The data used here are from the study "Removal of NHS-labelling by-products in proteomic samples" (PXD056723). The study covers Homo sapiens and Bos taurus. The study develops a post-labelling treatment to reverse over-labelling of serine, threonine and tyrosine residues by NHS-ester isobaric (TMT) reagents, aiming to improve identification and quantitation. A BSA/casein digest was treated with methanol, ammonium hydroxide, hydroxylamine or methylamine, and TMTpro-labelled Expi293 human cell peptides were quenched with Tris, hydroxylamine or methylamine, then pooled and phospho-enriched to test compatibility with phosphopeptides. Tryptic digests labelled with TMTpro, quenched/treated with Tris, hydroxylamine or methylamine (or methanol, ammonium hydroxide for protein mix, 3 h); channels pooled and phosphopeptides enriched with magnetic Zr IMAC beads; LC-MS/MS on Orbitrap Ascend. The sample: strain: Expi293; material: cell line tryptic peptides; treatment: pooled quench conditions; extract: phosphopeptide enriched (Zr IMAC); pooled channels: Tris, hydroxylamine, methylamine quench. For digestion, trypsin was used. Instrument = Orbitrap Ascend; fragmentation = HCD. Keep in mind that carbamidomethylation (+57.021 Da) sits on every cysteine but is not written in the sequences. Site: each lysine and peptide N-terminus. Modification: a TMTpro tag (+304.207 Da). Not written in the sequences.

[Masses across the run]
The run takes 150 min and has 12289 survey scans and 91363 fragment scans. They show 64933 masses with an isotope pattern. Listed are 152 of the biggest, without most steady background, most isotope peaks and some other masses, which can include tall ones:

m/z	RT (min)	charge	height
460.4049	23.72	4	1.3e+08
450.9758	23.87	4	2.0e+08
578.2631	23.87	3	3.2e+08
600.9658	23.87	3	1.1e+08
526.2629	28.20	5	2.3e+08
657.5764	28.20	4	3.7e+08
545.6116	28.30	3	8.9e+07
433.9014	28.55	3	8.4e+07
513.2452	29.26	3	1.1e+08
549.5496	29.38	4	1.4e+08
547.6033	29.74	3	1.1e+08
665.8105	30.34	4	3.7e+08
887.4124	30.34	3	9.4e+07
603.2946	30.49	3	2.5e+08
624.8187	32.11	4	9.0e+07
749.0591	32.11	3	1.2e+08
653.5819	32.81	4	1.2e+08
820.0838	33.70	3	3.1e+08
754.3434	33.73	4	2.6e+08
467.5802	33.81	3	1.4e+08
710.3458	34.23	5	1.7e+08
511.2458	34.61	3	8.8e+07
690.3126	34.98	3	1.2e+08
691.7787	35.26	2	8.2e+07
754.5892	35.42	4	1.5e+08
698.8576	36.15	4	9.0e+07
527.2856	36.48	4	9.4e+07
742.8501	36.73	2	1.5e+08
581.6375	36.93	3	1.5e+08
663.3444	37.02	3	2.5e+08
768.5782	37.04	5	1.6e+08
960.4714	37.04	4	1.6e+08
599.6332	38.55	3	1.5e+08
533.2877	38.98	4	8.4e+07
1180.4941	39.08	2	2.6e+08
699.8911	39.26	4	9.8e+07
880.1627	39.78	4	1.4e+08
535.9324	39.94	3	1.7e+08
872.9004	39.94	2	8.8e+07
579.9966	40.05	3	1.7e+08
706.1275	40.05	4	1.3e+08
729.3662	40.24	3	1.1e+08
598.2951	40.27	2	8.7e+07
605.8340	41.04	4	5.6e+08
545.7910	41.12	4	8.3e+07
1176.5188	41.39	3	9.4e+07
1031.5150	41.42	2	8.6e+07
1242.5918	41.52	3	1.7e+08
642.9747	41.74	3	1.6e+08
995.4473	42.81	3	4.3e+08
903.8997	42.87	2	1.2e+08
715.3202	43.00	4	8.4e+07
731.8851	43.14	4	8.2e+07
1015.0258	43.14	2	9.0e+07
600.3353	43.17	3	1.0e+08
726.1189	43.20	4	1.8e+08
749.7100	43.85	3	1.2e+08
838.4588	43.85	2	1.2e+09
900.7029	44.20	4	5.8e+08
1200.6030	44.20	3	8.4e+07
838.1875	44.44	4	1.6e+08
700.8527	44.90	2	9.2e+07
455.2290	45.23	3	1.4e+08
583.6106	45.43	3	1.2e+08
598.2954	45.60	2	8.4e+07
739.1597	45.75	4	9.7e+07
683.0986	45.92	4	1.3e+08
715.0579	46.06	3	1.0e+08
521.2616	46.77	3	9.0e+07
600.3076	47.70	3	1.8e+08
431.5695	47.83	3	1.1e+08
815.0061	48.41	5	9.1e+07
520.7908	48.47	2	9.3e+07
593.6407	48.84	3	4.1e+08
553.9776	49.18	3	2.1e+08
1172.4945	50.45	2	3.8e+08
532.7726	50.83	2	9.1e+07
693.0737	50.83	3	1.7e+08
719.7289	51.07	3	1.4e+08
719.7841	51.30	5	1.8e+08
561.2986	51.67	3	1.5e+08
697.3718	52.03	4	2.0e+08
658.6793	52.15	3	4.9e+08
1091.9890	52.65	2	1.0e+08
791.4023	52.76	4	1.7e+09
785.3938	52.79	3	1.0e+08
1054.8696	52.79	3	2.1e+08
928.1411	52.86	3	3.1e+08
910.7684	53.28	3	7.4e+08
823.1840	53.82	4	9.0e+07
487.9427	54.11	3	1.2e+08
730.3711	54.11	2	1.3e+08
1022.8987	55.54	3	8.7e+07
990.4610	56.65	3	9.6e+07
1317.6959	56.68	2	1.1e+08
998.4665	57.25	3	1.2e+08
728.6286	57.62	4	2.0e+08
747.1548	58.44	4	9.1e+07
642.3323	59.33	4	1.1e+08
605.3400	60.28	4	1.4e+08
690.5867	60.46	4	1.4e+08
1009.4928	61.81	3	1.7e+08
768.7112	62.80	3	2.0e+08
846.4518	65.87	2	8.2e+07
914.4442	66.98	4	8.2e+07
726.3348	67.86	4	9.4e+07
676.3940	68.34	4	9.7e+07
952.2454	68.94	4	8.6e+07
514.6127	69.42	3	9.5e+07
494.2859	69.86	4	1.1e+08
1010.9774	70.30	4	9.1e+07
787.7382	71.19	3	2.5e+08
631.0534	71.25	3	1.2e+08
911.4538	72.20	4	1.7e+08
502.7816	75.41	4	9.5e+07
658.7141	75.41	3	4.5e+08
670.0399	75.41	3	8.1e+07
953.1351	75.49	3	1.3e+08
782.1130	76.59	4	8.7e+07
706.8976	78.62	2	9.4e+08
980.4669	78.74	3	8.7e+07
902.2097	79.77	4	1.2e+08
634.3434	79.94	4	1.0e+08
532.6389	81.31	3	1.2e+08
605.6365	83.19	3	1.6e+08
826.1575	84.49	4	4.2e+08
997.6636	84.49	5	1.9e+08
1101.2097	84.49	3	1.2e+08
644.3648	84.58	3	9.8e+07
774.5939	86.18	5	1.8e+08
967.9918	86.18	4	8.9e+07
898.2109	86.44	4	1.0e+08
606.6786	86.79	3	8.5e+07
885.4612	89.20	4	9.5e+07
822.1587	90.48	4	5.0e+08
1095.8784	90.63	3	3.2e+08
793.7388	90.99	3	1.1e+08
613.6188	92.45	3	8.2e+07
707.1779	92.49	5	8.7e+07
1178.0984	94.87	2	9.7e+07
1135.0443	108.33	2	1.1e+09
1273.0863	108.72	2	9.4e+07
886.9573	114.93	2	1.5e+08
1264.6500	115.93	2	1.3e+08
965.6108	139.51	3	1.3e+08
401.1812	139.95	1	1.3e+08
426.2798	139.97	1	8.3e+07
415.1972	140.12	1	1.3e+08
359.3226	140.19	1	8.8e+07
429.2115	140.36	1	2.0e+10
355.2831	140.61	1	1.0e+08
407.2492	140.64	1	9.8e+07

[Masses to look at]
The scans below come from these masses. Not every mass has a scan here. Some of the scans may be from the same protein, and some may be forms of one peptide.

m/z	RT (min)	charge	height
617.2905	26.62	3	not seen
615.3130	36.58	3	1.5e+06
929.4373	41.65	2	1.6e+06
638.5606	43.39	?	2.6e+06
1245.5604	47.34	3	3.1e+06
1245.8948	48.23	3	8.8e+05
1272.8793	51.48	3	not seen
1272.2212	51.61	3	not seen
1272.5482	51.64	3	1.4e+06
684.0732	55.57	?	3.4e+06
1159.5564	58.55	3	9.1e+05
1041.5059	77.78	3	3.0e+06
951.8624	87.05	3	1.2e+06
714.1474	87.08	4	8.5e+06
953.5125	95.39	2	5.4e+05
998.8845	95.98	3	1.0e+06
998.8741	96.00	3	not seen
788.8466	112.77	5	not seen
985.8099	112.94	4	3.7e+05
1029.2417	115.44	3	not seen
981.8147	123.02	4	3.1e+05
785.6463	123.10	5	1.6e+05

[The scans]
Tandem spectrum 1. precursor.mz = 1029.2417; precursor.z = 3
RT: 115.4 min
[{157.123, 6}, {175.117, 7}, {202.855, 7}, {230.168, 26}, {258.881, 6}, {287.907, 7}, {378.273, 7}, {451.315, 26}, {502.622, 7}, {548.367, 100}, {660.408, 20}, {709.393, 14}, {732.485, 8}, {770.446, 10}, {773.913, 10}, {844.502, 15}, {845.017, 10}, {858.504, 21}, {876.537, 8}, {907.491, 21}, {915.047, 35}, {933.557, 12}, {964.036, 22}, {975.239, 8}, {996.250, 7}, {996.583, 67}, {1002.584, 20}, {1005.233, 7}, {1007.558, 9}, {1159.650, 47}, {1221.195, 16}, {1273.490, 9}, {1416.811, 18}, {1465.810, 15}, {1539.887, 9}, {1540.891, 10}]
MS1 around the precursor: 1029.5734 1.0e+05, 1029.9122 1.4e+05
Putative peptide: S[+79.9663]VSLVKDEPGLLPEGGSALPK
Certainty: 0.65
Next best: SVS[+79.9663]LVKDEPGLLPEGGSALPK (0.25)
Localization is not certain.
Source protein: NHS-like protein 2 (NHSL2, Q5HYW2)
Annotated peaks under the best match: 451.315 y1 | 548.367 y2 | 732.485 y4 | 876.537 y6 | 933.557 y7 | 1159.650 y9 | 1539.887 y13 | 770.446 y13(2+) | 709.393 b7(2+) | 773.913 b8(2+) | 907.491 b11(2+) | 964.036 b12(2+) | 660.408 b7-H3PO4(2+) | 858.504 b11-H3PO4(2+) | 915.047 b12-H3PO4(2+) | 996.583 p-H3PO4(3+) | 1540.891 y13 13C

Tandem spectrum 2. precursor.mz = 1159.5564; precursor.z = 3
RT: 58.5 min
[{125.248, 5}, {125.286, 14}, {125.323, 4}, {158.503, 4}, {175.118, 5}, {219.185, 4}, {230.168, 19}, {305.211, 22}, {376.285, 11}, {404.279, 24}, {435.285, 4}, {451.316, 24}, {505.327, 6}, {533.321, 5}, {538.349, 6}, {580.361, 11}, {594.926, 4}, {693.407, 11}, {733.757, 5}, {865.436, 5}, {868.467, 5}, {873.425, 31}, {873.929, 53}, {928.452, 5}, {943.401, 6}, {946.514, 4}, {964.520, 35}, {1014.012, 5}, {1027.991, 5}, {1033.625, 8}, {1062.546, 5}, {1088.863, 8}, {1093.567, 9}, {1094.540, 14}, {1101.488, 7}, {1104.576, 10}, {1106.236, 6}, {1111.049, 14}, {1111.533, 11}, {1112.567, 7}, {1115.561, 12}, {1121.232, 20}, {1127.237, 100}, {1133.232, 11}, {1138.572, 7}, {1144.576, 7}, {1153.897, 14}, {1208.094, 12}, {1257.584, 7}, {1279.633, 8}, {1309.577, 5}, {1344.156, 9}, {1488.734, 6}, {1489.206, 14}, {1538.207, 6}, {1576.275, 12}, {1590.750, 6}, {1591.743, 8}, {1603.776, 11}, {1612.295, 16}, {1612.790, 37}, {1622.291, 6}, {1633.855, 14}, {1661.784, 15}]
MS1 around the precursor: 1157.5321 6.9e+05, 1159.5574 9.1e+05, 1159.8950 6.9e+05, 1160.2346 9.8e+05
Putative peptide: VTSTPQADSEREAS[+79.9663]PLGSSVEPGTEEK
Certainty: 0.80
Next best: VTSTPQADS[+79.9663]EREASPLGSSVEPGTEEK (0.10)
Localization is not certain.
Source protein: NHS-like protein 2 (NHSL2, Q5HYW2)
Annotated peaks under the best match: 451.316 y1 | 580.361 y2 | 964.520 y6 | 1093.567 y7 | 1633.855 y13 | 404.279 b1 | 505.327 b2 | 693.407 b4 | 1104.576 b8 | 946.514 y6-H2O | 1094.540 y18-H3PO4(2+) | 873.425 b14-H3PO4(2+) | 1208.094 b21-H3PO4(2+) | 376.285 a1 | 1153.897 p-NH3(3+) | 305.211 tag ion | 873.929 b14-H3PO4(2+) 13C

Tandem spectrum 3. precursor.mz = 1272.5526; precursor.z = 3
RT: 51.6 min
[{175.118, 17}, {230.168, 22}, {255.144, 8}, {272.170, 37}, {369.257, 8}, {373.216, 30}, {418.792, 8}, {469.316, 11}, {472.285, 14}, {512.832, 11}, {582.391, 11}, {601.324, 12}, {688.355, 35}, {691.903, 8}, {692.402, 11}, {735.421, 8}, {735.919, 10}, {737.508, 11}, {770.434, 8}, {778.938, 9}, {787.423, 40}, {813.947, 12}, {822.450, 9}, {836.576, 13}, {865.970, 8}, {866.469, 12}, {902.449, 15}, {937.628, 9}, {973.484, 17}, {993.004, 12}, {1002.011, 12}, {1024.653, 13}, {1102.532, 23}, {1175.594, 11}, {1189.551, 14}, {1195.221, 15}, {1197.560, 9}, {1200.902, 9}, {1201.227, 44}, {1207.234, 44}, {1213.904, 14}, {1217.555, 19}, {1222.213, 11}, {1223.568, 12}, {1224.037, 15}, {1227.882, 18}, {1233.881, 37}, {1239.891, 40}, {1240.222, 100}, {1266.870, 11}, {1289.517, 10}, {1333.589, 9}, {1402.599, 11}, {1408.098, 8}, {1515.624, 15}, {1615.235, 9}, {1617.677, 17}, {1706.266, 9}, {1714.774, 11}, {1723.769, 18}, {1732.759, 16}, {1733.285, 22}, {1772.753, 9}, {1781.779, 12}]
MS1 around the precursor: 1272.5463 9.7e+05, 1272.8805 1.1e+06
Putative peptide: KVTSPSSSSSSSSS[+79.9663]DSES[+79.9663]DDEADVSEVTPR isolated at M+1
Certainty: 0.25
Next best: KVTSPSSSSSSSSS[+79.9663]DS[+79.9663]ESDDEADVSEVTPR isolated at M+1 (0.20); KVTSPSSSSSSSS[+79.9663]SDS[+79.9663]ESDDEADVSEVTPR isolated at M+1 (0.20); KVTSPSSSSSSSS[+79.9663]SDSES[+79.9663]DDEADVSEVTPR isolated at M+1 (0.20)
Localization is not certain.
Source protein: Isoform 2 of NADH dehydrogenase [ubiquinone] flavoprotein 3, mitochondrial (NDUFV3, P56181-2)
Annotated peaks under the best match: 175.118 y1 | 272.170 y2 | 373.216 y3 | 472.285 y4 | 601.324 y5 | 688.355 y6 | 787.423 y7 | 902.449 y8 | 973.484 y9 | 1102.532 y10 | 1217.555 y11 | 737.508 b1 | 369.257 b1(2+) | 836.576 b2 | 418.792 b2(2+) | 937.628 b3 | 469.316 b3(2+) | 1024.653 b4 | 512.832 b4(2+) | 691.903 b8(2+) | 735.421 b9(2+) | 778.938 b10(2+) | 822.450 b11(2+) | 865.970 b12(2+) | 255.144 y2-NH3 | 1617.677 y15-H3PO4 | 770.434 b10-NH3(2+) | 813.947 b11-NH3(2+) | 1408.098 b22-H3PO4(2+) | 692.402 b8(2+) 13C | 735.919 b9(2+) 13C | 866.469 b12(2+) 13C

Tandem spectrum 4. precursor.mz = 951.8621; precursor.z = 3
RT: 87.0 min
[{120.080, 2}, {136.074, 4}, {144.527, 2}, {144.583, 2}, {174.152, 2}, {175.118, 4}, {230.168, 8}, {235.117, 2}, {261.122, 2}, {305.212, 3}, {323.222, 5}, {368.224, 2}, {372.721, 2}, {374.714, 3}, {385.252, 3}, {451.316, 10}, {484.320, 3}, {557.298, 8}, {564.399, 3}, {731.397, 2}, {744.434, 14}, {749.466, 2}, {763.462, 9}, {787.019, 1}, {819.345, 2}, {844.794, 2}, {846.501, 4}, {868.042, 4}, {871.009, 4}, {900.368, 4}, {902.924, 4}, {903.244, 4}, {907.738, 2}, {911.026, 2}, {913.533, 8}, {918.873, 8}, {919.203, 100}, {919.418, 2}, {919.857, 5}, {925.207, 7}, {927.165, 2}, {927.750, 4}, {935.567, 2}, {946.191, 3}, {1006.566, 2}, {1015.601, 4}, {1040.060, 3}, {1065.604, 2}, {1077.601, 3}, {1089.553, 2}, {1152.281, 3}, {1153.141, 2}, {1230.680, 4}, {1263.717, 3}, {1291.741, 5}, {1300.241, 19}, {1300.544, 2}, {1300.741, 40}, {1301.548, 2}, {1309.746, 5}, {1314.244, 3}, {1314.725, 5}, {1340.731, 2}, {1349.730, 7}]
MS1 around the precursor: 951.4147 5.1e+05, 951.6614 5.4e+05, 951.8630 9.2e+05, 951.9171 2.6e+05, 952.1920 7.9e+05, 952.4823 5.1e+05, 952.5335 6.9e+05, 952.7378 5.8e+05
Putative peptide: YKDIIRQPS[+79.9663]EEEIIK
Certainty: 0.99
Source protein: Astrocytic phosphoprotein PEA-15 (PEA15, Q15121)
Annotated peaks: 451.316 y1 | 564.399 y2 | 935.567 y5 | 1015.601 b3 | 763.462 b7(2+) | 1230.680 y8-H3PO4 | 871.009 y12-H3PO4(2+) | 846.501 b9-H3PO4(2+) | 911.026 b10-H3PO4(2+) | 1040.060 b12-H3PO4(2+) | 1153.141 b14-H3PO4(2+) | 919.203 p-H3PO4(3+) | 946.191 p-NH3(3+) | 136.074 Imm-Y | 305.212 tag ion

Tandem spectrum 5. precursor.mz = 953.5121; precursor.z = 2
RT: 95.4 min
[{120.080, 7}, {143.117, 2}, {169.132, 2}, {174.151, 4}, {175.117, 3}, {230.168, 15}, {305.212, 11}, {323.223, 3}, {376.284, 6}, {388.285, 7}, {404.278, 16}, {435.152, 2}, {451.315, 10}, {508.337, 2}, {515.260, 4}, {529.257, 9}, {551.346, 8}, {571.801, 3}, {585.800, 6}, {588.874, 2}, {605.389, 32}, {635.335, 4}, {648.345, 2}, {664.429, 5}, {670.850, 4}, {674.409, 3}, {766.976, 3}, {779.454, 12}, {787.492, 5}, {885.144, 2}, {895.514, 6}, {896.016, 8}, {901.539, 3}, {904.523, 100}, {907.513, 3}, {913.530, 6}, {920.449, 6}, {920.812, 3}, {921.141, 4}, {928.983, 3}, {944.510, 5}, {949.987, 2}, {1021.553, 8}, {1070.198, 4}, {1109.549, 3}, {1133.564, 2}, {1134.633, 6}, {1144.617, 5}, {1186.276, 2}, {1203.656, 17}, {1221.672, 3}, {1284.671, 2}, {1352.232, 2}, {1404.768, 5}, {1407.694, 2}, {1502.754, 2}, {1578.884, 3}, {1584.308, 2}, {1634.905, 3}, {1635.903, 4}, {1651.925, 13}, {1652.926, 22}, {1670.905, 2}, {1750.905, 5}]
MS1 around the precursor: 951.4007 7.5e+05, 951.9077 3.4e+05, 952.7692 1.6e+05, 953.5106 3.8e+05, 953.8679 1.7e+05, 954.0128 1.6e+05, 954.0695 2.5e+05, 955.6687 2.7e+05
Putative peptide: VFIDQNLS[+79.9663]PGK
Certainty: 0.99
Source protein: Transcription factor Dp-1 (TFDP1, Q14186)
Annotated peaks: 451.315 y1 | 508.337 y2 | 605.389 y3 | 1502.754 y10 | 404.278 b1 | 551.346 b2 | 664.429 b3 | 779.454 b4 | 907.513 b5 | 1021.553 b6 | 1134.633 b7 | 674.409 y4-H3PO4 | 787.492 y5-H3PO4 | 901.539 y6-H3PO4 | 1109.549 y7-H2O | 1144.617 y8-H3PO4 | 1404.768 y10-H3PO4 | 1203.656 b8-H3PO4 | 376.284 a1 | 904.523 p-H3PO4(2+) | 944.510 p-H2O(2+) | 120.080 Imm-F | 305.212 tag ion

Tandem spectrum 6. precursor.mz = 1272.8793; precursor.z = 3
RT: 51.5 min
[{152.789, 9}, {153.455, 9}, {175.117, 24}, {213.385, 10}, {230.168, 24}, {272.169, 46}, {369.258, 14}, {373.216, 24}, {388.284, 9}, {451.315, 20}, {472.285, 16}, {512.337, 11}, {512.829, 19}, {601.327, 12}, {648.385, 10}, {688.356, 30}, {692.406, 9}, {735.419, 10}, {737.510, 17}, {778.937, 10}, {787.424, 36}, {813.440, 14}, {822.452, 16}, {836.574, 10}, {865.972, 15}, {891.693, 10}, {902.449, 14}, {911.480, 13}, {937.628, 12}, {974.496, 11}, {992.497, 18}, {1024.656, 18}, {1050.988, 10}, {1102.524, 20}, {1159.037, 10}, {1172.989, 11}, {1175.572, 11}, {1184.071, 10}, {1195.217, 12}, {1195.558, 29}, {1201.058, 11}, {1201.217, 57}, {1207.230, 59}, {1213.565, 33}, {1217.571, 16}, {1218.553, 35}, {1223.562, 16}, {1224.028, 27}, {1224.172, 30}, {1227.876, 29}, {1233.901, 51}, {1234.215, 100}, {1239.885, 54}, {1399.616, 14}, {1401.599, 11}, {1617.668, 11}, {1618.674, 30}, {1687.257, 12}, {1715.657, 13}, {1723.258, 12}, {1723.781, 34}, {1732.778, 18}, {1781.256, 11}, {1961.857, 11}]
Putative peptide: KVTSPSSSSSSSSS[+79.9663]DSES[+79.9663]DDEADVSEVTPR isolated at M+2
Certainty: 0.40
Next best: KVTSPSSSSSSSS[+79.9663]SDSES[+79.9663]DDEADVSEVTPR isolated at M+2 (0.30); KVTSPSSSSSSS[+79.9663]SSDSES[+79.9663]DDEADVSEVTPR isolated at M+2 (0.10); KVTSPSSSSSS[+79.9663]SSSDSES[+79.9663]DDEADVSEVTPR isolated at M+2 (0.05)
Localization is not certain.
Source protein: Isoform 2 of NADH dehydrogenase [ubiquinone] flavoprotein 3, mitochondrial (NDUFV3, P56181-2)
Annotated peaks under the best match: 175.117 y1 | 272.169 y2 | 373.216 y3 | 472.285 y4 | 601.327 y5 | 688.356 y6 | 787.424 y7 | 902.449 y8 | 1102.524 y10 | 1715.657 y15 | 737.510 b1 | 369.258 b1(2+) | 836.574 b2 | 937.628 b3 | 1024.656 b4 | 512.829 b4(2+) | 648.385 b7(2+) | 735.419 b9(2+) | 778.937 b10(2+) | 822.452 b11(2+) | 865.972 b12(2+) | 1401.599 y13-H3PO4 | 1617.668 y15-H3PO4 | 813.440 b11-H2O(2+) | 1723.258 b28-H3PO4(2+) | 1618.674 y15-H3PO4 13C

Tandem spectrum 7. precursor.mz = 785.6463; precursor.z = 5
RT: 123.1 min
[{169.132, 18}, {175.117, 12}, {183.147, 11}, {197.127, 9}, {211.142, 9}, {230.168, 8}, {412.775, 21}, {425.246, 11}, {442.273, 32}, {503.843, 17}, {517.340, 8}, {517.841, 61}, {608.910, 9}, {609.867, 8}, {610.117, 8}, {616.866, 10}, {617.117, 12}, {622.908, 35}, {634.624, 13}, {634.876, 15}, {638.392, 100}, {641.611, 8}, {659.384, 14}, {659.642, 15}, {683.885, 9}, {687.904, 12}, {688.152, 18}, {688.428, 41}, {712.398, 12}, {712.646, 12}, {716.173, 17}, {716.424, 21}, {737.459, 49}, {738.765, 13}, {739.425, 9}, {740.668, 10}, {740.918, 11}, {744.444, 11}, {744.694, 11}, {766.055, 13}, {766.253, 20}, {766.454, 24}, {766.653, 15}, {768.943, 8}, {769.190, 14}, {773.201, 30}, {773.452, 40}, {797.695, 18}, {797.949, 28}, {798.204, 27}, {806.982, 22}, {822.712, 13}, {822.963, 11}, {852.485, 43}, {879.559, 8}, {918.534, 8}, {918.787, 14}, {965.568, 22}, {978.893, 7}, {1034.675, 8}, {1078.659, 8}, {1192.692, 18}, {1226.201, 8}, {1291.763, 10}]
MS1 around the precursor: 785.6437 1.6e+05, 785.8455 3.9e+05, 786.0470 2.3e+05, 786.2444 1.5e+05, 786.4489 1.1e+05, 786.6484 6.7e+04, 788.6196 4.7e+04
Putative peptide: SKPIPIMPAS[+79.9663]PQKGHAVNLLDVPVPVAR
Certainty: 0.99
Source protein: Dynamin-1-like protein (DNM1L, O00429)
Annotated peaks: 175.117 y1 | 442.273 y4 | 638.392 y6 | 737.459 y7 | 852.485 y8 | 965.568 y9 | 1078.659 y10 | 1192.692 y11 | 1291.763 y12 | 738.765 y18(3+) | 412.775 b2(2+) | 1034.675 b4 | 517.841 b4(2+) | 622.908 b6(2+) | 688.428 b7(2+) | 425.246 y4-NH3 | 1226.201 y21-H3PO4(2+) | 806.982 b10-H3PO4(2+) | 766.055 p-H3PO4(5+) | 169.132 internal VP-CO | 183.147 internal PI-CO | 197.127 internal VP | 211.142 internal PI | 766.253 p-H3PO4(5+) 13C | 766.454 p-H3PO4(5+) 13C2 | 766.653 p-H3PO4(5+) 13C3

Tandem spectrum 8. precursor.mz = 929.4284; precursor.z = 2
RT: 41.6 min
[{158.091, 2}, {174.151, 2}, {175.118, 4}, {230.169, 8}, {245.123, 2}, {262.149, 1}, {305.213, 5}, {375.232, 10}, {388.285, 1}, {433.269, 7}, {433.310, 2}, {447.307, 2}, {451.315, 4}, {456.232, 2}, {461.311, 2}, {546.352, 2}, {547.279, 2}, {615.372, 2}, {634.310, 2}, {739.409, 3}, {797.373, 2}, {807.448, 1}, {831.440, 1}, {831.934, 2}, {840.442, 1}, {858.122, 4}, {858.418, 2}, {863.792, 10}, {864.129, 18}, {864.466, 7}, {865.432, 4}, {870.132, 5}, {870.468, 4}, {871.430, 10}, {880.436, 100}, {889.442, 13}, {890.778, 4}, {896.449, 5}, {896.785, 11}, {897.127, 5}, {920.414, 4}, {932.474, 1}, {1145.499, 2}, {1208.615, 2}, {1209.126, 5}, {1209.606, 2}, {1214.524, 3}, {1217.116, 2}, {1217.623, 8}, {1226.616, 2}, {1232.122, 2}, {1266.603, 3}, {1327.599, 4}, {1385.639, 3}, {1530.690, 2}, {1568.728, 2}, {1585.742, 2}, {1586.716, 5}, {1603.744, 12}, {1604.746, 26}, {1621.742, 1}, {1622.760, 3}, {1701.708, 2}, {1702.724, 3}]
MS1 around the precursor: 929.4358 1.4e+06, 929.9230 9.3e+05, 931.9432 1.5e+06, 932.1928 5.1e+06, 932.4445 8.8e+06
Putative peptide: QLS[+79.9663]SSSSYSGDISR
Certainty: 0.60
Next best: QLSSSS[+79.9663]SYSGDISR (0.20); QLSSSSS[+79.9663]YSGDISR (0.15)
Localization is not certain.
Source protein: Multidrug resistance-associated protein 1 (ABCC1, P33527)
Annotated peaks under the best match: 175.118 y1 | 262.149 y2 | 375.232 y3 | 547.279 y5 | 634.310 y6 | 797.373 y7 | 1145.499 y11 | 433.269 b1 | 546.352 b2 | 158.091 y1-NH3 | 245.123 y2-NH3 | 1214.524 y12-H3PO4 | 1327.599 y13-H3PO4 | 615.372 b3-H3PO4 | 1385.639 b11-H3PO4 | 1585.742 b13-H3PO4 | 880.436 p-H3PO4(2+) | 920.414 p-H2O(2+) | 305.213 tag ion

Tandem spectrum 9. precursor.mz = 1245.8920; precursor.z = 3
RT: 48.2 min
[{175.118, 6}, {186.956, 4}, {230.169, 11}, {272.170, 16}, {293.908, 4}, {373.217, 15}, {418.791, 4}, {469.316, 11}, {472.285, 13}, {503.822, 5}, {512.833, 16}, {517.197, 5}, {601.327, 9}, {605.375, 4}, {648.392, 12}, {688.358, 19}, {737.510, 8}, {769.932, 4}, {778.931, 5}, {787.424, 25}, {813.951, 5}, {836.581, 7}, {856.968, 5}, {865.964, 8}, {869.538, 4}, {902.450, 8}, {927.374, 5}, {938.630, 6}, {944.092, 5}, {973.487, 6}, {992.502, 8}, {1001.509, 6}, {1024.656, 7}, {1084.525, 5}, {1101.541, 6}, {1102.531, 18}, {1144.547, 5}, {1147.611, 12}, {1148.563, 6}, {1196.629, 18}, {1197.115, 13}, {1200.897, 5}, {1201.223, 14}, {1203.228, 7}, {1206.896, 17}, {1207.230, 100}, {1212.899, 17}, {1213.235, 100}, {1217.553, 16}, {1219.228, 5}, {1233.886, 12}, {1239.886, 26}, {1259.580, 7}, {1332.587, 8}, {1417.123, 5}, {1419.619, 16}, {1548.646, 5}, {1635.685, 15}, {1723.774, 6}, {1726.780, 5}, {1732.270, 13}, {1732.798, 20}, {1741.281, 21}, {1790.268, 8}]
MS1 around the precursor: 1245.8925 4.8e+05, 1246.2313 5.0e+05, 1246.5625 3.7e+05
Putative peptide: KVTSPSSSSS[+79.9663]SSSSDSESDDEADVSEVTPR isolated at M+1
Certainty: 0.25
Next best: KVTSPSSSS[+79.9663]SSSSSDSESDDEADVSEVTPR isolated at M+1 (0.20); KVTSPSSS[+79.9663]SSSSSSDSESDDEADVSEVTPR isolated at M+1 (0.15); KVTSPSSSSSSS[+79.9663]SSDSESDDEADVSEVTPR isolated at M+1 (0.10)
Localization is not certain.
Source protein: Isoform 2 of NADH dehydrogenase [ubiquinone] flavoprotein 3, mitochondrial (NDUFV3, P56181-2), if the peptide is right
Annotated peaks under the best match: 175.118 y1 | 272.170 y2 | 373.217 y3 | 472.285 y4 | 601.327 y5 | 688.358 y6 | 787.424 y7 | 902.450 y8 | 973.487 y9 | 1102.531 y10 | 1217.553 y11 | 1332.587 y12 | 1419.619 y13 | 1548.646 y14 | 1635.685 y15 | 737.510 b1 | 836.581 b2 | 418.791 b2(2+) | 469.316 b3(2+) | 1024.656 b4 | 512.833 b4(2+) | 648.392 b7(2+) | 1417.123 b22(2+) | 1732.270 b28(2+) | 1084.525 y10-H2O | 503.822 b4-H2O(2+) | 769.932 b10-H3PO4(2+) | 856.968 b12-H3PO4(2+) | 1001.509 b15-H3PO4(2+) | 1212.899 p-H3PO4(3+) | 1239.886 p-NH3(3+) | 1213.235 p-H3PO4(3+) 13C

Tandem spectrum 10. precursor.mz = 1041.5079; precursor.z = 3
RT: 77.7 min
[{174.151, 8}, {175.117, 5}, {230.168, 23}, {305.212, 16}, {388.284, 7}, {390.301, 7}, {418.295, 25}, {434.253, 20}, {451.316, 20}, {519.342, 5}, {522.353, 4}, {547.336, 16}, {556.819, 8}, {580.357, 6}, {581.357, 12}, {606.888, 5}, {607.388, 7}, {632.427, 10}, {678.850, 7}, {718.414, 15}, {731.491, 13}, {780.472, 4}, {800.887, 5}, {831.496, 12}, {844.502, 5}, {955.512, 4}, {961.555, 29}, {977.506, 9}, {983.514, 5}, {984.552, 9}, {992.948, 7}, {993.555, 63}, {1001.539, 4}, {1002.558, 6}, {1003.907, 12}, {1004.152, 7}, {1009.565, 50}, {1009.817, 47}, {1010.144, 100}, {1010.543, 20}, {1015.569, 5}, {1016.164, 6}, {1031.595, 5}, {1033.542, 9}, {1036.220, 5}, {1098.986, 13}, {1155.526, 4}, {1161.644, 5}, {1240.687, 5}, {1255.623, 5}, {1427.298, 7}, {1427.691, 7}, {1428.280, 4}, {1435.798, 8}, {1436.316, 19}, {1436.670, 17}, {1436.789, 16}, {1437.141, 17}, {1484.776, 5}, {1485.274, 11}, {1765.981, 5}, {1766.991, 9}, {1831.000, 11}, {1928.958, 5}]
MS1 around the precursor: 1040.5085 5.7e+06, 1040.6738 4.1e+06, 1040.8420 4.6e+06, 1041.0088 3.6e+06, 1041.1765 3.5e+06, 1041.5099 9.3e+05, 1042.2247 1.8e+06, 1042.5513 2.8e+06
Putative peptide: unknown

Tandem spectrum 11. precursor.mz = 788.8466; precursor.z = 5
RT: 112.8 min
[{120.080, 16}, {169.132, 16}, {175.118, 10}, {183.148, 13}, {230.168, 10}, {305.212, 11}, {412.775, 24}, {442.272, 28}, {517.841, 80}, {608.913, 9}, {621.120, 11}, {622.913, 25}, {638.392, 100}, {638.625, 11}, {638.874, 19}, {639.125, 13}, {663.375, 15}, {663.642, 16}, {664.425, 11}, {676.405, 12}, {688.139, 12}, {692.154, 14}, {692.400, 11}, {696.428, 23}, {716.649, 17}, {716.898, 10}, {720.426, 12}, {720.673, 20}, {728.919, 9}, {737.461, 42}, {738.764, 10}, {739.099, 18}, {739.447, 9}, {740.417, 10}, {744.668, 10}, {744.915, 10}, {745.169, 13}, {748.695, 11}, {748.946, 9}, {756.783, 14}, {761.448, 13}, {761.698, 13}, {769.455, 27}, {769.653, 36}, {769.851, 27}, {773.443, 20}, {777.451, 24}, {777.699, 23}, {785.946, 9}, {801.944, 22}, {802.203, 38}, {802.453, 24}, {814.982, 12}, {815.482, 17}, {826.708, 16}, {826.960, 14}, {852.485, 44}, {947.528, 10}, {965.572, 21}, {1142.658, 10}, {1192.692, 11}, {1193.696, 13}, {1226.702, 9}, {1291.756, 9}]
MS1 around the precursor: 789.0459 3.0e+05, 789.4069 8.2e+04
Compared with scan 7, the neutral mass is about 16.00 Da heavier. The peaks in common include that scan's y4, y6, y7, y8, y9, y11, y12 and y18(3+). Moved by the same mass, divided by the ion's charge: that scan's b7(2+) to 696.428.
Putative peptide: SKPIPIM[+15.9949]PAS[+79.9663]PQKGHAVNLLDVPVPVAR
Certainty: 0.90
Source protein: Dynamin-1-like protein (DNM1L, O00429)
Annotated peaks: 175.118 y1 | 442.272 y4 | 638.392 y6 | 737.461 y7 | 852.485 y8 | 965.572 y9 | 1192.692 y11 | 1291.756 y12 | 738.764 y18(3+) | 412.775 b2(2+) | 517.841 b4(2+) | 622.913 b6(2+) | 696.428 b7(2+) | 720.426 y7-NH3 | 814.982 b10-H3PO4(2+) | 305.212 tag ion | 739.099 y18(3+) 13C | 815.482 b10-H3PO4(2+) 13C | 1193.696 y11 13C

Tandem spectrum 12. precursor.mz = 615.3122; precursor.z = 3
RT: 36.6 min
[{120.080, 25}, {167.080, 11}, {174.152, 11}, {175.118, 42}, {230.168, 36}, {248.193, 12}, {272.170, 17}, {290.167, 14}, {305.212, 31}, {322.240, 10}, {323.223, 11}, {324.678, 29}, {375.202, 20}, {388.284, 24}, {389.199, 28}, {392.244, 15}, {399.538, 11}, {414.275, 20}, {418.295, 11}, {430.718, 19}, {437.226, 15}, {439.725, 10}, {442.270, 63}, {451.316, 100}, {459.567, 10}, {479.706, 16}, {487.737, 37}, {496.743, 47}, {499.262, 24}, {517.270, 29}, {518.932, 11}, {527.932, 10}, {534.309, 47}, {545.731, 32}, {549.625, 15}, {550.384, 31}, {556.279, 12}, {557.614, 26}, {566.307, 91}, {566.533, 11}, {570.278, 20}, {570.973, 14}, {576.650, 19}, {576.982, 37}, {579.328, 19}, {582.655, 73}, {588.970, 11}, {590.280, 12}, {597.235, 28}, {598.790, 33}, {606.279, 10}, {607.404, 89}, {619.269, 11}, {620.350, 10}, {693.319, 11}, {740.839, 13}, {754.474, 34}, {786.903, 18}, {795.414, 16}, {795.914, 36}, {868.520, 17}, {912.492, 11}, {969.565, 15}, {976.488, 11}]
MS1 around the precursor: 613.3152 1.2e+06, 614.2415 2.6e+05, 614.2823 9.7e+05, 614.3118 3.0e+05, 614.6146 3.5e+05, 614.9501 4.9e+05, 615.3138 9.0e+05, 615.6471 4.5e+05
Putative peptide: HHS[+79.9663]ETNFGVK
Certainty: 0.99
Source protein: NHS-like protein 2 (NHSL2, Q5HYW2)
Annotated peaks: 451.316 y1 | 550.384 y2 | 607.404 y3 | 754.474 y4 | 868.520 y5 | 969.565 y6 | 442.270 b1 | 579.328 b2 | 290.167 b2(2+) | 545.731 b6(2+) | 619.269 b7(2+) | 693.319 y9-NH3(2+) | 324.678 b3-H3PO4(2+) | 389.199 b4-H3PO4(2+) | 439.725 b5-H3PO4(2+) | 479.706 b5-H2O(2+) | 496.743 b6-H3PO4(2+) | 570.278 b7-H3PO4(2+) | 598.790 b8-H3PO4(2+) | 414.275 a1 | 582.655 p-H3PO4(3+) | 120.080 Imm-F | 305.212 tag ion

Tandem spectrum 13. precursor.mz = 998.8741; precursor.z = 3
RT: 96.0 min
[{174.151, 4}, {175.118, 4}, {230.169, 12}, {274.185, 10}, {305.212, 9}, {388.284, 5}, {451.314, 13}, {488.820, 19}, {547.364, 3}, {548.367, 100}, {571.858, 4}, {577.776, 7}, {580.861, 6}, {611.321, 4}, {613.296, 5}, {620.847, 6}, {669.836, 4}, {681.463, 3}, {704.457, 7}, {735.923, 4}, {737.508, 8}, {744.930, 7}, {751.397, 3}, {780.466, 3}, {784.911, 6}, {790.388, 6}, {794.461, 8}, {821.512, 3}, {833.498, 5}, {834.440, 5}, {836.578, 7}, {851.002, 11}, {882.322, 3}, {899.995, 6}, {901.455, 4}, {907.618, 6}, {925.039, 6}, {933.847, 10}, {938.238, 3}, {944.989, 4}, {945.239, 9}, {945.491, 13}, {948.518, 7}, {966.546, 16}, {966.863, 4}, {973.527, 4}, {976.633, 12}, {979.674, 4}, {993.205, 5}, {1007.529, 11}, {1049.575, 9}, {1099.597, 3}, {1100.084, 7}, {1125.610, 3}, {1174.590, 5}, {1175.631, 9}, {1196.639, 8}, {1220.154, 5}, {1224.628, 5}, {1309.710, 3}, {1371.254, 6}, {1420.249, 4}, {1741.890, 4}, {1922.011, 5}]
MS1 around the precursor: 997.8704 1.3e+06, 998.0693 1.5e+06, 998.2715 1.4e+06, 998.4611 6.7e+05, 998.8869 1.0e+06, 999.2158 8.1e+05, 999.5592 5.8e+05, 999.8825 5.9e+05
Putative peptide: KVAS[+79.9663]PSPSGSVLFTDEGVPK
Certainty: 0.98
Source protein: Isoform 2 of NADH dehydrogenase [ubiquinone] flavoprotein 3, mitochondrial (NDUFV3, P56181-2)
Annotated peaks: 451.314 y1 | 548.367 y2 | 704.457 y4 | 833.498 y5 | 948.518 y6 | 1049.575 y7 | 1196.639 y8 | 1309.710 y9 | 737.508 b1 | 836.578 b2 | 907.618 b3 | 899.995 b12(2+) | 973.527 b13(2+) | 1174.590 b17(2+) | 976.633 b4-H3PO4 | 488.820 b4-H3PO4(2+) | 580.861 b6-H3PO4(2+) | 620.847 b6-H2O(2+) | 744.930 b10-H3PO4(2+) | 784.911 b10-H2O(2+) | 794.461 b11-H3PO4(2+) | 834.440 b11-H2O(2+) | 851.002 b12-H3PO4(2+) | 1125.610 b17-H3PO4(2+) | 993.205 p-NH3(3+) | 305.212 tag ion

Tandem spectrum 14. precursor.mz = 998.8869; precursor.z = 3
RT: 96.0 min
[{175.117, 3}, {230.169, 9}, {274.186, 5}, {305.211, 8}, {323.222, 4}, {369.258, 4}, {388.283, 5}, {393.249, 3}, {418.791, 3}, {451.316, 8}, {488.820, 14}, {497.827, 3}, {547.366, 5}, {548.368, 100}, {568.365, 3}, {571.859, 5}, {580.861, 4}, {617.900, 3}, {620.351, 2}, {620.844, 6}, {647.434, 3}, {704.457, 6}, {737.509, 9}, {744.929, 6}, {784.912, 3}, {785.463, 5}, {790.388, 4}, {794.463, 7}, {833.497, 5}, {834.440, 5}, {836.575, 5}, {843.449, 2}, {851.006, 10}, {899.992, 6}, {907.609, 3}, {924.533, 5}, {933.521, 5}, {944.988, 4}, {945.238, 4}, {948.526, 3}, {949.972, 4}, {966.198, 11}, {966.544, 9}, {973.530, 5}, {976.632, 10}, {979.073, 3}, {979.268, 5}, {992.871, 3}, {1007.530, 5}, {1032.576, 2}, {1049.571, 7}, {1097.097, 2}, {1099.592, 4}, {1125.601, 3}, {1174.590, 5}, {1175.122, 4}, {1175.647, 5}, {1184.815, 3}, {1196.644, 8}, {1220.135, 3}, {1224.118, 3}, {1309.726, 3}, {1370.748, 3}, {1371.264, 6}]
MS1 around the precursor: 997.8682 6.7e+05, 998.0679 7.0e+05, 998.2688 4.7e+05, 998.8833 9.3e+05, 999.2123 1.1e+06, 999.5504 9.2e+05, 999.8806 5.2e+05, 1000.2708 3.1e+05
Same precursor as scan 13 and at about the same time. Shared peaks include scan 13's y1, y2, y4, y5, y6, y7, y8 and y9.
Putative peptide: KVAS[+79.9663]PSPSGSVLFTDEGVPK
Certainty: 0.85
Source protein: Isoform 2 of NADH dehydrogenase [ubiquinone] flavoprotein 3, mitochondrial (NDUFV3, P56181-2)
Annotated peaks: 451.316 y1 | 548.368 y2 | 647.434 y3 | 704.457 y4 | 833.497 y5 | 948.526 y6 | 1049.571 y7 | 1196.644 y8 | 1309.726 y9 | 737.509 b1 | 369.258 b1(2+) | 836.575 b2 | 418.791 b2(2+) | 907.609 b3 | 843.449 b11(2+) | 899.992 b12(2+) | 973.530 b13(2+) | 1174.590 b17(2+) | 1224.118 b18(2+) | 976.632 b4-H3PO4 | 488.820 b4-H3PO4(2+) | 580.861 b6-H3PO4(2+) | 620.844 b6-H2O(2+) | 744.929 b10-H3PO4(2+) | 784.912 b10-H2O(2+) | 794.463 b11-H3PO4(2+) | 834.440 b11-H2O(2+) | 851.006 b12-H3PO4(2+) | 924.533 b13-H3PO4(2+) | 1032.576 b15-H3PO4(2+) | 1097.097 b16-H3PO4(2+) | 1125.601 b17-H3PO4(2+) | 1175.122 b18-H3PO4(2+) | 992.871 p-H2O(3+) | 305.211 tag ion

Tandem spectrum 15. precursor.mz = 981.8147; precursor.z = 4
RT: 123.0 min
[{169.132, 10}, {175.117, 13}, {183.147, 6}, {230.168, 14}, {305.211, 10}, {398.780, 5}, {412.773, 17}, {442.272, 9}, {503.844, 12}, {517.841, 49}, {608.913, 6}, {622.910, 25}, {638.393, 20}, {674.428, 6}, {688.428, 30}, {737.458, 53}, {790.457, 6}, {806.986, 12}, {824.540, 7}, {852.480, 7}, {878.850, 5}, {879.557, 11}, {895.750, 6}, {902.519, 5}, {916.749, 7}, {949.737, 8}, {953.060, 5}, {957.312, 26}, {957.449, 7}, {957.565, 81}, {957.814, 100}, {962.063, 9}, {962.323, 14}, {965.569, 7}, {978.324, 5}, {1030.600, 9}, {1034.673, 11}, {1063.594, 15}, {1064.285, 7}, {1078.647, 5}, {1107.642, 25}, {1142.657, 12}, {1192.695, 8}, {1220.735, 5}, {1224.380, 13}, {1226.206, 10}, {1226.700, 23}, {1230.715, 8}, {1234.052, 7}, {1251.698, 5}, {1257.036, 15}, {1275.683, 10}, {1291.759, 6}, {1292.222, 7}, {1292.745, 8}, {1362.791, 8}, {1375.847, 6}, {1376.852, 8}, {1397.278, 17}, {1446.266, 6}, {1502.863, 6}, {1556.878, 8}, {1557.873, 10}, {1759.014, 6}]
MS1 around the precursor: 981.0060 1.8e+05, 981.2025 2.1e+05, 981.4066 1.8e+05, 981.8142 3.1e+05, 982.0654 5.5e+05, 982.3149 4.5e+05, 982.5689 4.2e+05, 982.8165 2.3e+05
The same neutral mass as scan 7, in a different charge state and at about the same time. The peaks in common include scan 7's y4, y6, y7, y8, y9, y10, y11 and y12.
Putative peptide: SKPIPIMPAS[+79.9663]PQKGHAVNLLDVPVPVAR
Certainty: 0.99
Source protein: Dynamin-1-like protein (DNM1L, O00429)
Annotated peaks: 175.117 y1 | 442.272 y4 | 638.393 y6 | 737.458 y7 | 852.480 y8 | 965.569 y9 | 1078.647 y10 | 1192.695 y11 | 1291.759 y12 | 1362.791 y13 | 1556.878 y15 | 1107.642 y18(2+) | 824.540 b2 | 412.773 b2(2+) | 1034.673 b4 | 517.841 b4(2+) | 622.910 b6(2+) | 1375.847 b7 | 688.428 b7(2+) | 1226.206 y21-H3PO4(2+) | 806.986 b10-H3PO4(2+) | 957.312 p-H3PO4(4+) | 305.211 tag ion | 957.565 p-H3PO4(4+) 13C | 957.814 p-H3PO4(4+) 13C2 | 1226.700 y21-H3PO4(2+) 13C | 1376.852 b7 13C | 1557.873 y15 13C

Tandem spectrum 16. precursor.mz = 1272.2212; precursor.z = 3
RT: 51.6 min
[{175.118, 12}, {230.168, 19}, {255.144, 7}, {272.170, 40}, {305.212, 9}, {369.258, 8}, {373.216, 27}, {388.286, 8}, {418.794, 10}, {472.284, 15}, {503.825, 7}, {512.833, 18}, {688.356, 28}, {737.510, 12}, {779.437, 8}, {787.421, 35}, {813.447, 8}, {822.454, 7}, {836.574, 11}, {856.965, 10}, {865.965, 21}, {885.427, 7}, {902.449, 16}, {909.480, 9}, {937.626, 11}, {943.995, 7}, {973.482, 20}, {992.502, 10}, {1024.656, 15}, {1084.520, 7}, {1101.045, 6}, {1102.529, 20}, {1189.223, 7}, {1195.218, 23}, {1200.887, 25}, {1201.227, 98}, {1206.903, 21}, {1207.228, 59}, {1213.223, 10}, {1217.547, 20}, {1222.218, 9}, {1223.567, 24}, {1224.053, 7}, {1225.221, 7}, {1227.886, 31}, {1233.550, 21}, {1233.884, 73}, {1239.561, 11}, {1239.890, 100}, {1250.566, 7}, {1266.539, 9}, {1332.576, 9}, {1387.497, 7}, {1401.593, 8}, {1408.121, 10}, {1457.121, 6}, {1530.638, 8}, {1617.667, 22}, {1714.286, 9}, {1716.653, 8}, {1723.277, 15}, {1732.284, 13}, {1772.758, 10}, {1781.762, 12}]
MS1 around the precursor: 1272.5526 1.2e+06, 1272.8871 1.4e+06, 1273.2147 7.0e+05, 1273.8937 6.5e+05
Putative peptide: KVTSPSSSSSSSSS[+79.9663]DSES[+79.9663]DDEADVSEVTPR
Certainty: 0.30
Next best: KVTSPSS[+79.9663]SSSSSSSDSES[+79.9663]DDEADVSEVTPR (0.10); KVTSPS[+79.9663]SSSSSSSSDSES[+79.9663]DDEADVSEVTPR (0.10); KVTSPSSS[+79.9663]SSSSSSDSES[+79.9663]DDEADVSEVTPR (0.10)
Localization is not certain.
Source protein: Isoform 2 of NADH dehydrogenase [ubiquinone] flavoprotein 3, mitochondrial (NDUFV3, P56181-2), if the peptide is right
Annotated peaks under the best match: 175.118 y1 | 272.170 y2 | 373.216 y3 | 472.284 y4 | 688.356 y6 | 787.421 y7 | 902.449 y8 | 973.482 y9 | 1102.529 y10 | 1217.547 y11 | 1332.576 y12 | 737.510 b1 | 369.258 b1(2+) | 836.574 b2 | 418.794 b2(2+) | 937.626 b3 | 1024.656 b4 | 512.833 b4(2+) | 822.454 b11(2+) | 865.965 b12(2+) | 909.480 b13(2+) | 255.144 y2-NH3 | 885.427 y8-NH3 | 1084.520 y10-H2O | 1401.593 y13-H3PO4 | 1530.638 y14-H3PO4 | 1617.667 y15-H3PO4 | 503.825 b4-H2O(2+) | 813.447 b11-H2O(2+) | 856.965 b12-H2O(2+) | 943.995 b14-H3PO4(2+) | 1250.566 b19-H3PO4(2+) | 1408.121 b22-H3PO4(2+) | 1239.561 p-H3PO4(3+) | 1266.539 p-NH3(3+) | 305.212 tag ion

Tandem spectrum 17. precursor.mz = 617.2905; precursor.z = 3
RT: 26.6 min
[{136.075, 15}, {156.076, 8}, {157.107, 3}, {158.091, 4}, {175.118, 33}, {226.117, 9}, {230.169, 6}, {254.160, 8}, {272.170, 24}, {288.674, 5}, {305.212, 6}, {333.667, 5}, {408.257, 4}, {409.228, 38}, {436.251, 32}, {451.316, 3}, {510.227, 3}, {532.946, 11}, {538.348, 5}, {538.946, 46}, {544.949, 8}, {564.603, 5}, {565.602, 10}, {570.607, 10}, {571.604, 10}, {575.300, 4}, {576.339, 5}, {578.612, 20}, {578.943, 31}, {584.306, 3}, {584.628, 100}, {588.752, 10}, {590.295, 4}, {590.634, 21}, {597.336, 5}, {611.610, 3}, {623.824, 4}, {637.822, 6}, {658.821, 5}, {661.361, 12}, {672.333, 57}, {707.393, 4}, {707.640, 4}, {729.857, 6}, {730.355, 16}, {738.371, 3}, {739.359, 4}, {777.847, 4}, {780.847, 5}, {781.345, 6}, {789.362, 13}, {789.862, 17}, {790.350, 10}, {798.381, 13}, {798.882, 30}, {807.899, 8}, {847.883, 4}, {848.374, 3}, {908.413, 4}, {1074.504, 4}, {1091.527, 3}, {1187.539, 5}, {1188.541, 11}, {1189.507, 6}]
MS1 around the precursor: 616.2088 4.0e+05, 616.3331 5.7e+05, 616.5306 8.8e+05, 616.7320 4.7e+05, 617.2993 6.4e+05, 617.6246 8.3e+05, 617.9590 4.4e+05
Putative peptide: MPQPSSGRES[+79.9663]PRH
Certainty: 0.90
Source protein: Isoform 2 of NADH dehydrogenase [ubiquinone] flavoprotein 3, mitochondrial (NDUFV3, P56181-2) (or a close relative)
Annotated peaks: 156.076 y1 | 409.228 y3 | 1189.507 y10 | 436.251 b1 | 661.361 b3 | 637.822 b9(2+) | 1091.527 y10-H3PO4 | 658.821 y12-H3PO4(2+) | 672.333 b10-H3PO4(2+) | 408.257 a1 | 584.628 p-H3PO4(3+) | 611.610 p-NH3(3+) | 305.212 tag ion

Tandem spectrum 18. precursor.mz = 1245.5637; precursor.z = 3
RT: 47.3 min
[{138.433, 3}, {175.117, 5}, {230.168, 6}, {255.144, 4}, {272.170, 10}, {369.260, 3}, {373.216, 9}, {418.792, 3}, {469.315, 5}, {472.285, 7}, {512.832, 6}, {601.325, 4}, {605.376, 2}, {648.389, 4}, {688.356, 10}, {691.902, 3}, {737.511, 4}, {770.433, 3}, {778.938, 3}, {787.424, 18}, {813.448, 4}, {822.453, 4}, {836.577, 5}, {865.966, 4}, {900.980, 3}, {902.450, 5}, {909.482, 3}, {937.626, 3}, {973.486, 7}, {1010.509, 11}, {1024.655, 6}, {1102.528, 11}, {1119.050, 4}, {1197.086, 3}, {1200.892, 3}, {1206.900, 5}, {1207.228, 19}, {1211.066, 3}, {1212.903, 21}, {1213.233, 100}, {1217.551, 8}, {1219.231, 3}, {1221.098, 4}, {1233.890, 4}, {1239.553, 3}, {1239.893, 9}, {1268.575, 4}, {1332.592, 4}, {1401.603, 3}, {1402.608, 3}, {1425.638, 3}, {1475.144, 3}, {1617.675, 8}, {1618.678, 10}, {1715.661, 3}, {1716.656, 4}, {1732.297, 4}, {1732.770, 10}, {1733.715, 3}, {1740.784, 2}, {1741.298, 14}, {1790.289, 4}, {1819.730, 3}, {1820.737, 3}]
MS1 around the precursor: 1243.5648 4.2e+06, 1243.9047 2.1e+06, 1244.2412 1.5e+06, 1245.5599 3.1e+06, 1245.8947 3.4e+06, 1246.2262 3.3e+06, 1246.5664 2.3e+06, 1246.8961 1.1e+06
Putative peptide: KVTSPSSSSSSSSSDSES[+79.9663]DDEADVSEVTPR
Certainty: 0.90
Next best: KVTSPSSSSSSSSSDS[+79.9663]ESDDEADVSEVTPR (0.10)
Localization is not certain.
Source protein: Isoform 2 of NADH dehydrogenase [ubiquinone] flavoprotein 3, mitochondrial (NDUFV3, P56181-2)
Annotated peaks under the best match: 175.117 y1 | 272.170 y2 | 373.216 y3 | 472.285 y4 | 601.325 y5 | 688.356 y6 | 787.424 y7 | 902.450 y8 | 973.486 y9 | 1102.528 y10 | 1217.551 y11 | 1332.592 y12 | 1715.661 y15 | 737.511 b1 | 369.260 b1(2+) | 836.577 b2 | 418.792 b2(2+) | 937.626 b3 | 469.315 b3(2+) | 1024.655 b4 | 512.832 b4(2+) | 648.389 b7(2+) | 691.902 b8(2+) | 778.938 b10(2+) | 822.453 b11(2+) | 865.966 b12(2+) | 909.482 b13(2+) | 1010.509 b15(2+) | 255.144 y2-NH3 | 1401.603 y13-H3PO4 | 1617.675 y15-H3PO4 | 1819.730 y17-H3PO4 | 813.448 b11-H2O(2+) | 1425.638 b23-H3PO4(2+) | 1212.903 p-H3PO4(3+) | 1239.553 p-H2O(3+) | 1239.893 p-NH3(3+) | 1402.608 y13-H3PO4 13C | 1618.678 y15-H3PO4 13C | 1716.656 y15 13C | 1820.737 y17-H3PO4 13C

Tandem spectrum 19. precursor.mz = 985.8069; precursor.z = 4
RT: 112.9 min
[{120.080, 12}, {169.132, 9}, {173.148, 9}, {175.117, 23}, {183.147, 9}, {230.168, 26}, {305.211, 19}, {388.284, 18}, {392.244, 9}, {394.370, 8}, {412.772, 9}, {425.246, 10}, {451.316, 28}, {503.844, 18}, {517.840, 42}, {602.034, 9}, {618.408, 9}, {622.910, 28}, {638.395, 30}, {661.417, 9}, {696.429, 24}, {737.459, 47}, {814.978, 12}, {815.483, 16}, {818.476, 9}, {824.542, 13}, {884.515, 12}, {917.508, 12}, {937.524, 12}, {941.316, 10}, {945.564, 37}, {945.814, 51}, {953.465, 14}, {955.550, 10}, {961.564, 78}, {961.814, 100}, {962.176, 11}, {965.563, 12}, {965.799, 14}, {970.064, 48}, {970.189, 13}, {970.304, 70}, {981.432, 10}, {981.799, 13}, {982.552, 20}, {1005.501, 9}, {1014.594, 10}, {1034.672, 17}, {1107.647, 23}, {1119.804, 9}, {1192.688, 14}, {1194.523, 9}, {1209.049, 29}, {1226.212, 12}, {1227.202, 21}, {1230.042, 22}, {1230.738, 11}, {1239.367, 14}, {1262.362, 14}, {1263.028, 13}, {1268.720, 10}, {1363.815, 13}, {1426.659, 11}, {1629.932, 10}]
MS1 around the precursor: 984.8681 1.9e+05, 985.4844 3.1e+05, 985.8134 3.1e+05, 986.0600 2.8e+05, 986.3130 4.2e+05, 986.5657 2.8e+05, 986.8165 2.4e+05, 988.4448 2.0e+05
Same neutral mass as scan 11, in a different charge state and at about the same time. Recurring here: that scan's b4(2+), b6(2+), b7(2+), y1, y6, y7, y9 and y11.
Putative peptide: SKPIPIM[+15.9949]PAS[+79.9663]PQKGHAVNLLDVPVPVAR
Certainty: 0.90
Source protein: Dynamin-1-like protein (DNM1L, O00429)
Annotated peaks: 175.117 y1 | 638.395 y6 | 737.459 y7 | 965.563 y9 | 1192.688 y11 | 1107.647 y18(2+) | 392.244 b1 | 824.542 b2 | 412.772 b2(2+) | 1034.672 b4 | 517.840 b4(2+) | 622.910 b6(2+) | 696.429 b7(2+) | 425.246 y4-NH3 | 1226.212 y21-H3PO4(2+) | 814.978 b10-H3PO4(2+) | 305.211 tag ion | 815.483 b10-H3PO4(2+) 13C

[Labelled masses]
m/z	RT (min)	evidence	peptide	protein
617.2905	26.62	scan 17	MPQPSSGRES[+79.9663]PRH	NDUFV3 (or a close relative)
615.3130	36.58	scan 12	HHS[+79.9663]ETNFGVK	NHSL2
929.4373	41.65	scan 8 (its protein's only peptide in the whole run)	QLS[+79.9663]SSSSYSGDISR (site uncertain)	ABCC1 (rests on one peptide)
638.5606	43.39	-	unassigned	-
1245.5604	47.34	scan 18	KVTSPSSSSSSSSSDSES[+79.9663]DDEADVSEVTPR (site uncertain)	NDUFV3
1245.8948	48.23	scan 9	KVTSPSSSSS[+79.9663]SSSSDSESDDEADVSEVTPR isolated at M+1 (only a guess)	NDUFV3, if the peptide is right
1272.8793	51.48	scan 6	KVTSPSSSSSSSSS[+79.9663]DSES[+79.9663]DDEADVSEVTPR isolated at M+2 (site uncertain)	NDUFV3
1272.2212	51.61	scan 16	KVTSPSSSSSSSSS[+79.9663]DSES[+79.9663]DDEADVSEVTPR (only a guess)	NDUFV3, if the peptide is right
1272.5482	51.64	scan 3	KVTSPSSSSSSSSS[+79.9663]DSES[+79.9663]DDEADVSEVTPR isolated at M+1 (site uncertain)	NDUFV3
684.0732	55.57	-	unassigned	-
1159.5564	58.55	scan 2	VTSTPQADSEREAS[+79.9663]PLGSSVEPGTEEK (site uncertain)	NHSL2
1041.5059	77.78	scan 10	unassigned	-
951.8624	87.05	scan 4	YKDIIRQPS[+79.9663]EEEIIK	PEA15
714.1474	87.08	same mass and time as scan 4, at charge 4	YKDIIRQPS[+79.9663]EEEIIK	PEA15
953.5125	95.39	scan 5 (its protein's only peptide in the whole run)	VFIDQNLS[+79.9663]PGK	TFDP1 (rests on one peptide)
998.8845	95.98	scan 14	KVAS[+79.9663]PSPSGSVLFTDEGVPK	NDUFV3
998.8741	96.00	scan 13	KVAS[+79.9663]PSPSGSVLFTDEGVPK	NDUFV3
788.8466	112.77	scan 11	SKPIPIM[+15.9949]PAS[+79.9663]PQKGHAVNLLDVPVPVAR	DNM1L
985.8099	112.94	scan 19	SKPIPIM[+15.9949]PAS[+79.9663]PQKGHAVNLLDVPVPVAR	DNM1L
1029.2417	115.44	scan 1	S[+79.9663]VSLVKDEPGLLPEGGSALPK (site uncertain)	NHSL2
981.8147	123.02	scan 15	SKPIPIMPAS[+79.9663]PQKGHAVNLLDVPVPVAR	DNM1L
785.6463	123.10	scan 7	SKPIPIMPAS[+79.9663]PQKGHAVNLLDVPVPVAR	DNM1L

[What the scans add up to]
- Scans 1, 2 and 12: 3 peptides of NHS-like protein 2 (NHSL2, Q5HYW2). These scans cover residues 574-594, 799-808 and 1059-1085 of its 1225 residues.
- Scans 3, 6, 13, 14, 17 and 18: 3 peptides of Isoform 2 of NADH dehydrogenase [ubiquinone] flavoprotein 3, mitochondrial (NDUFV3, P56181-2). These scans cover residues 95-114, 147-176 and 461-473 of its 473 residues. 1 of the peptides could also come from a close relative. Scans 9 and 16 may belong here too.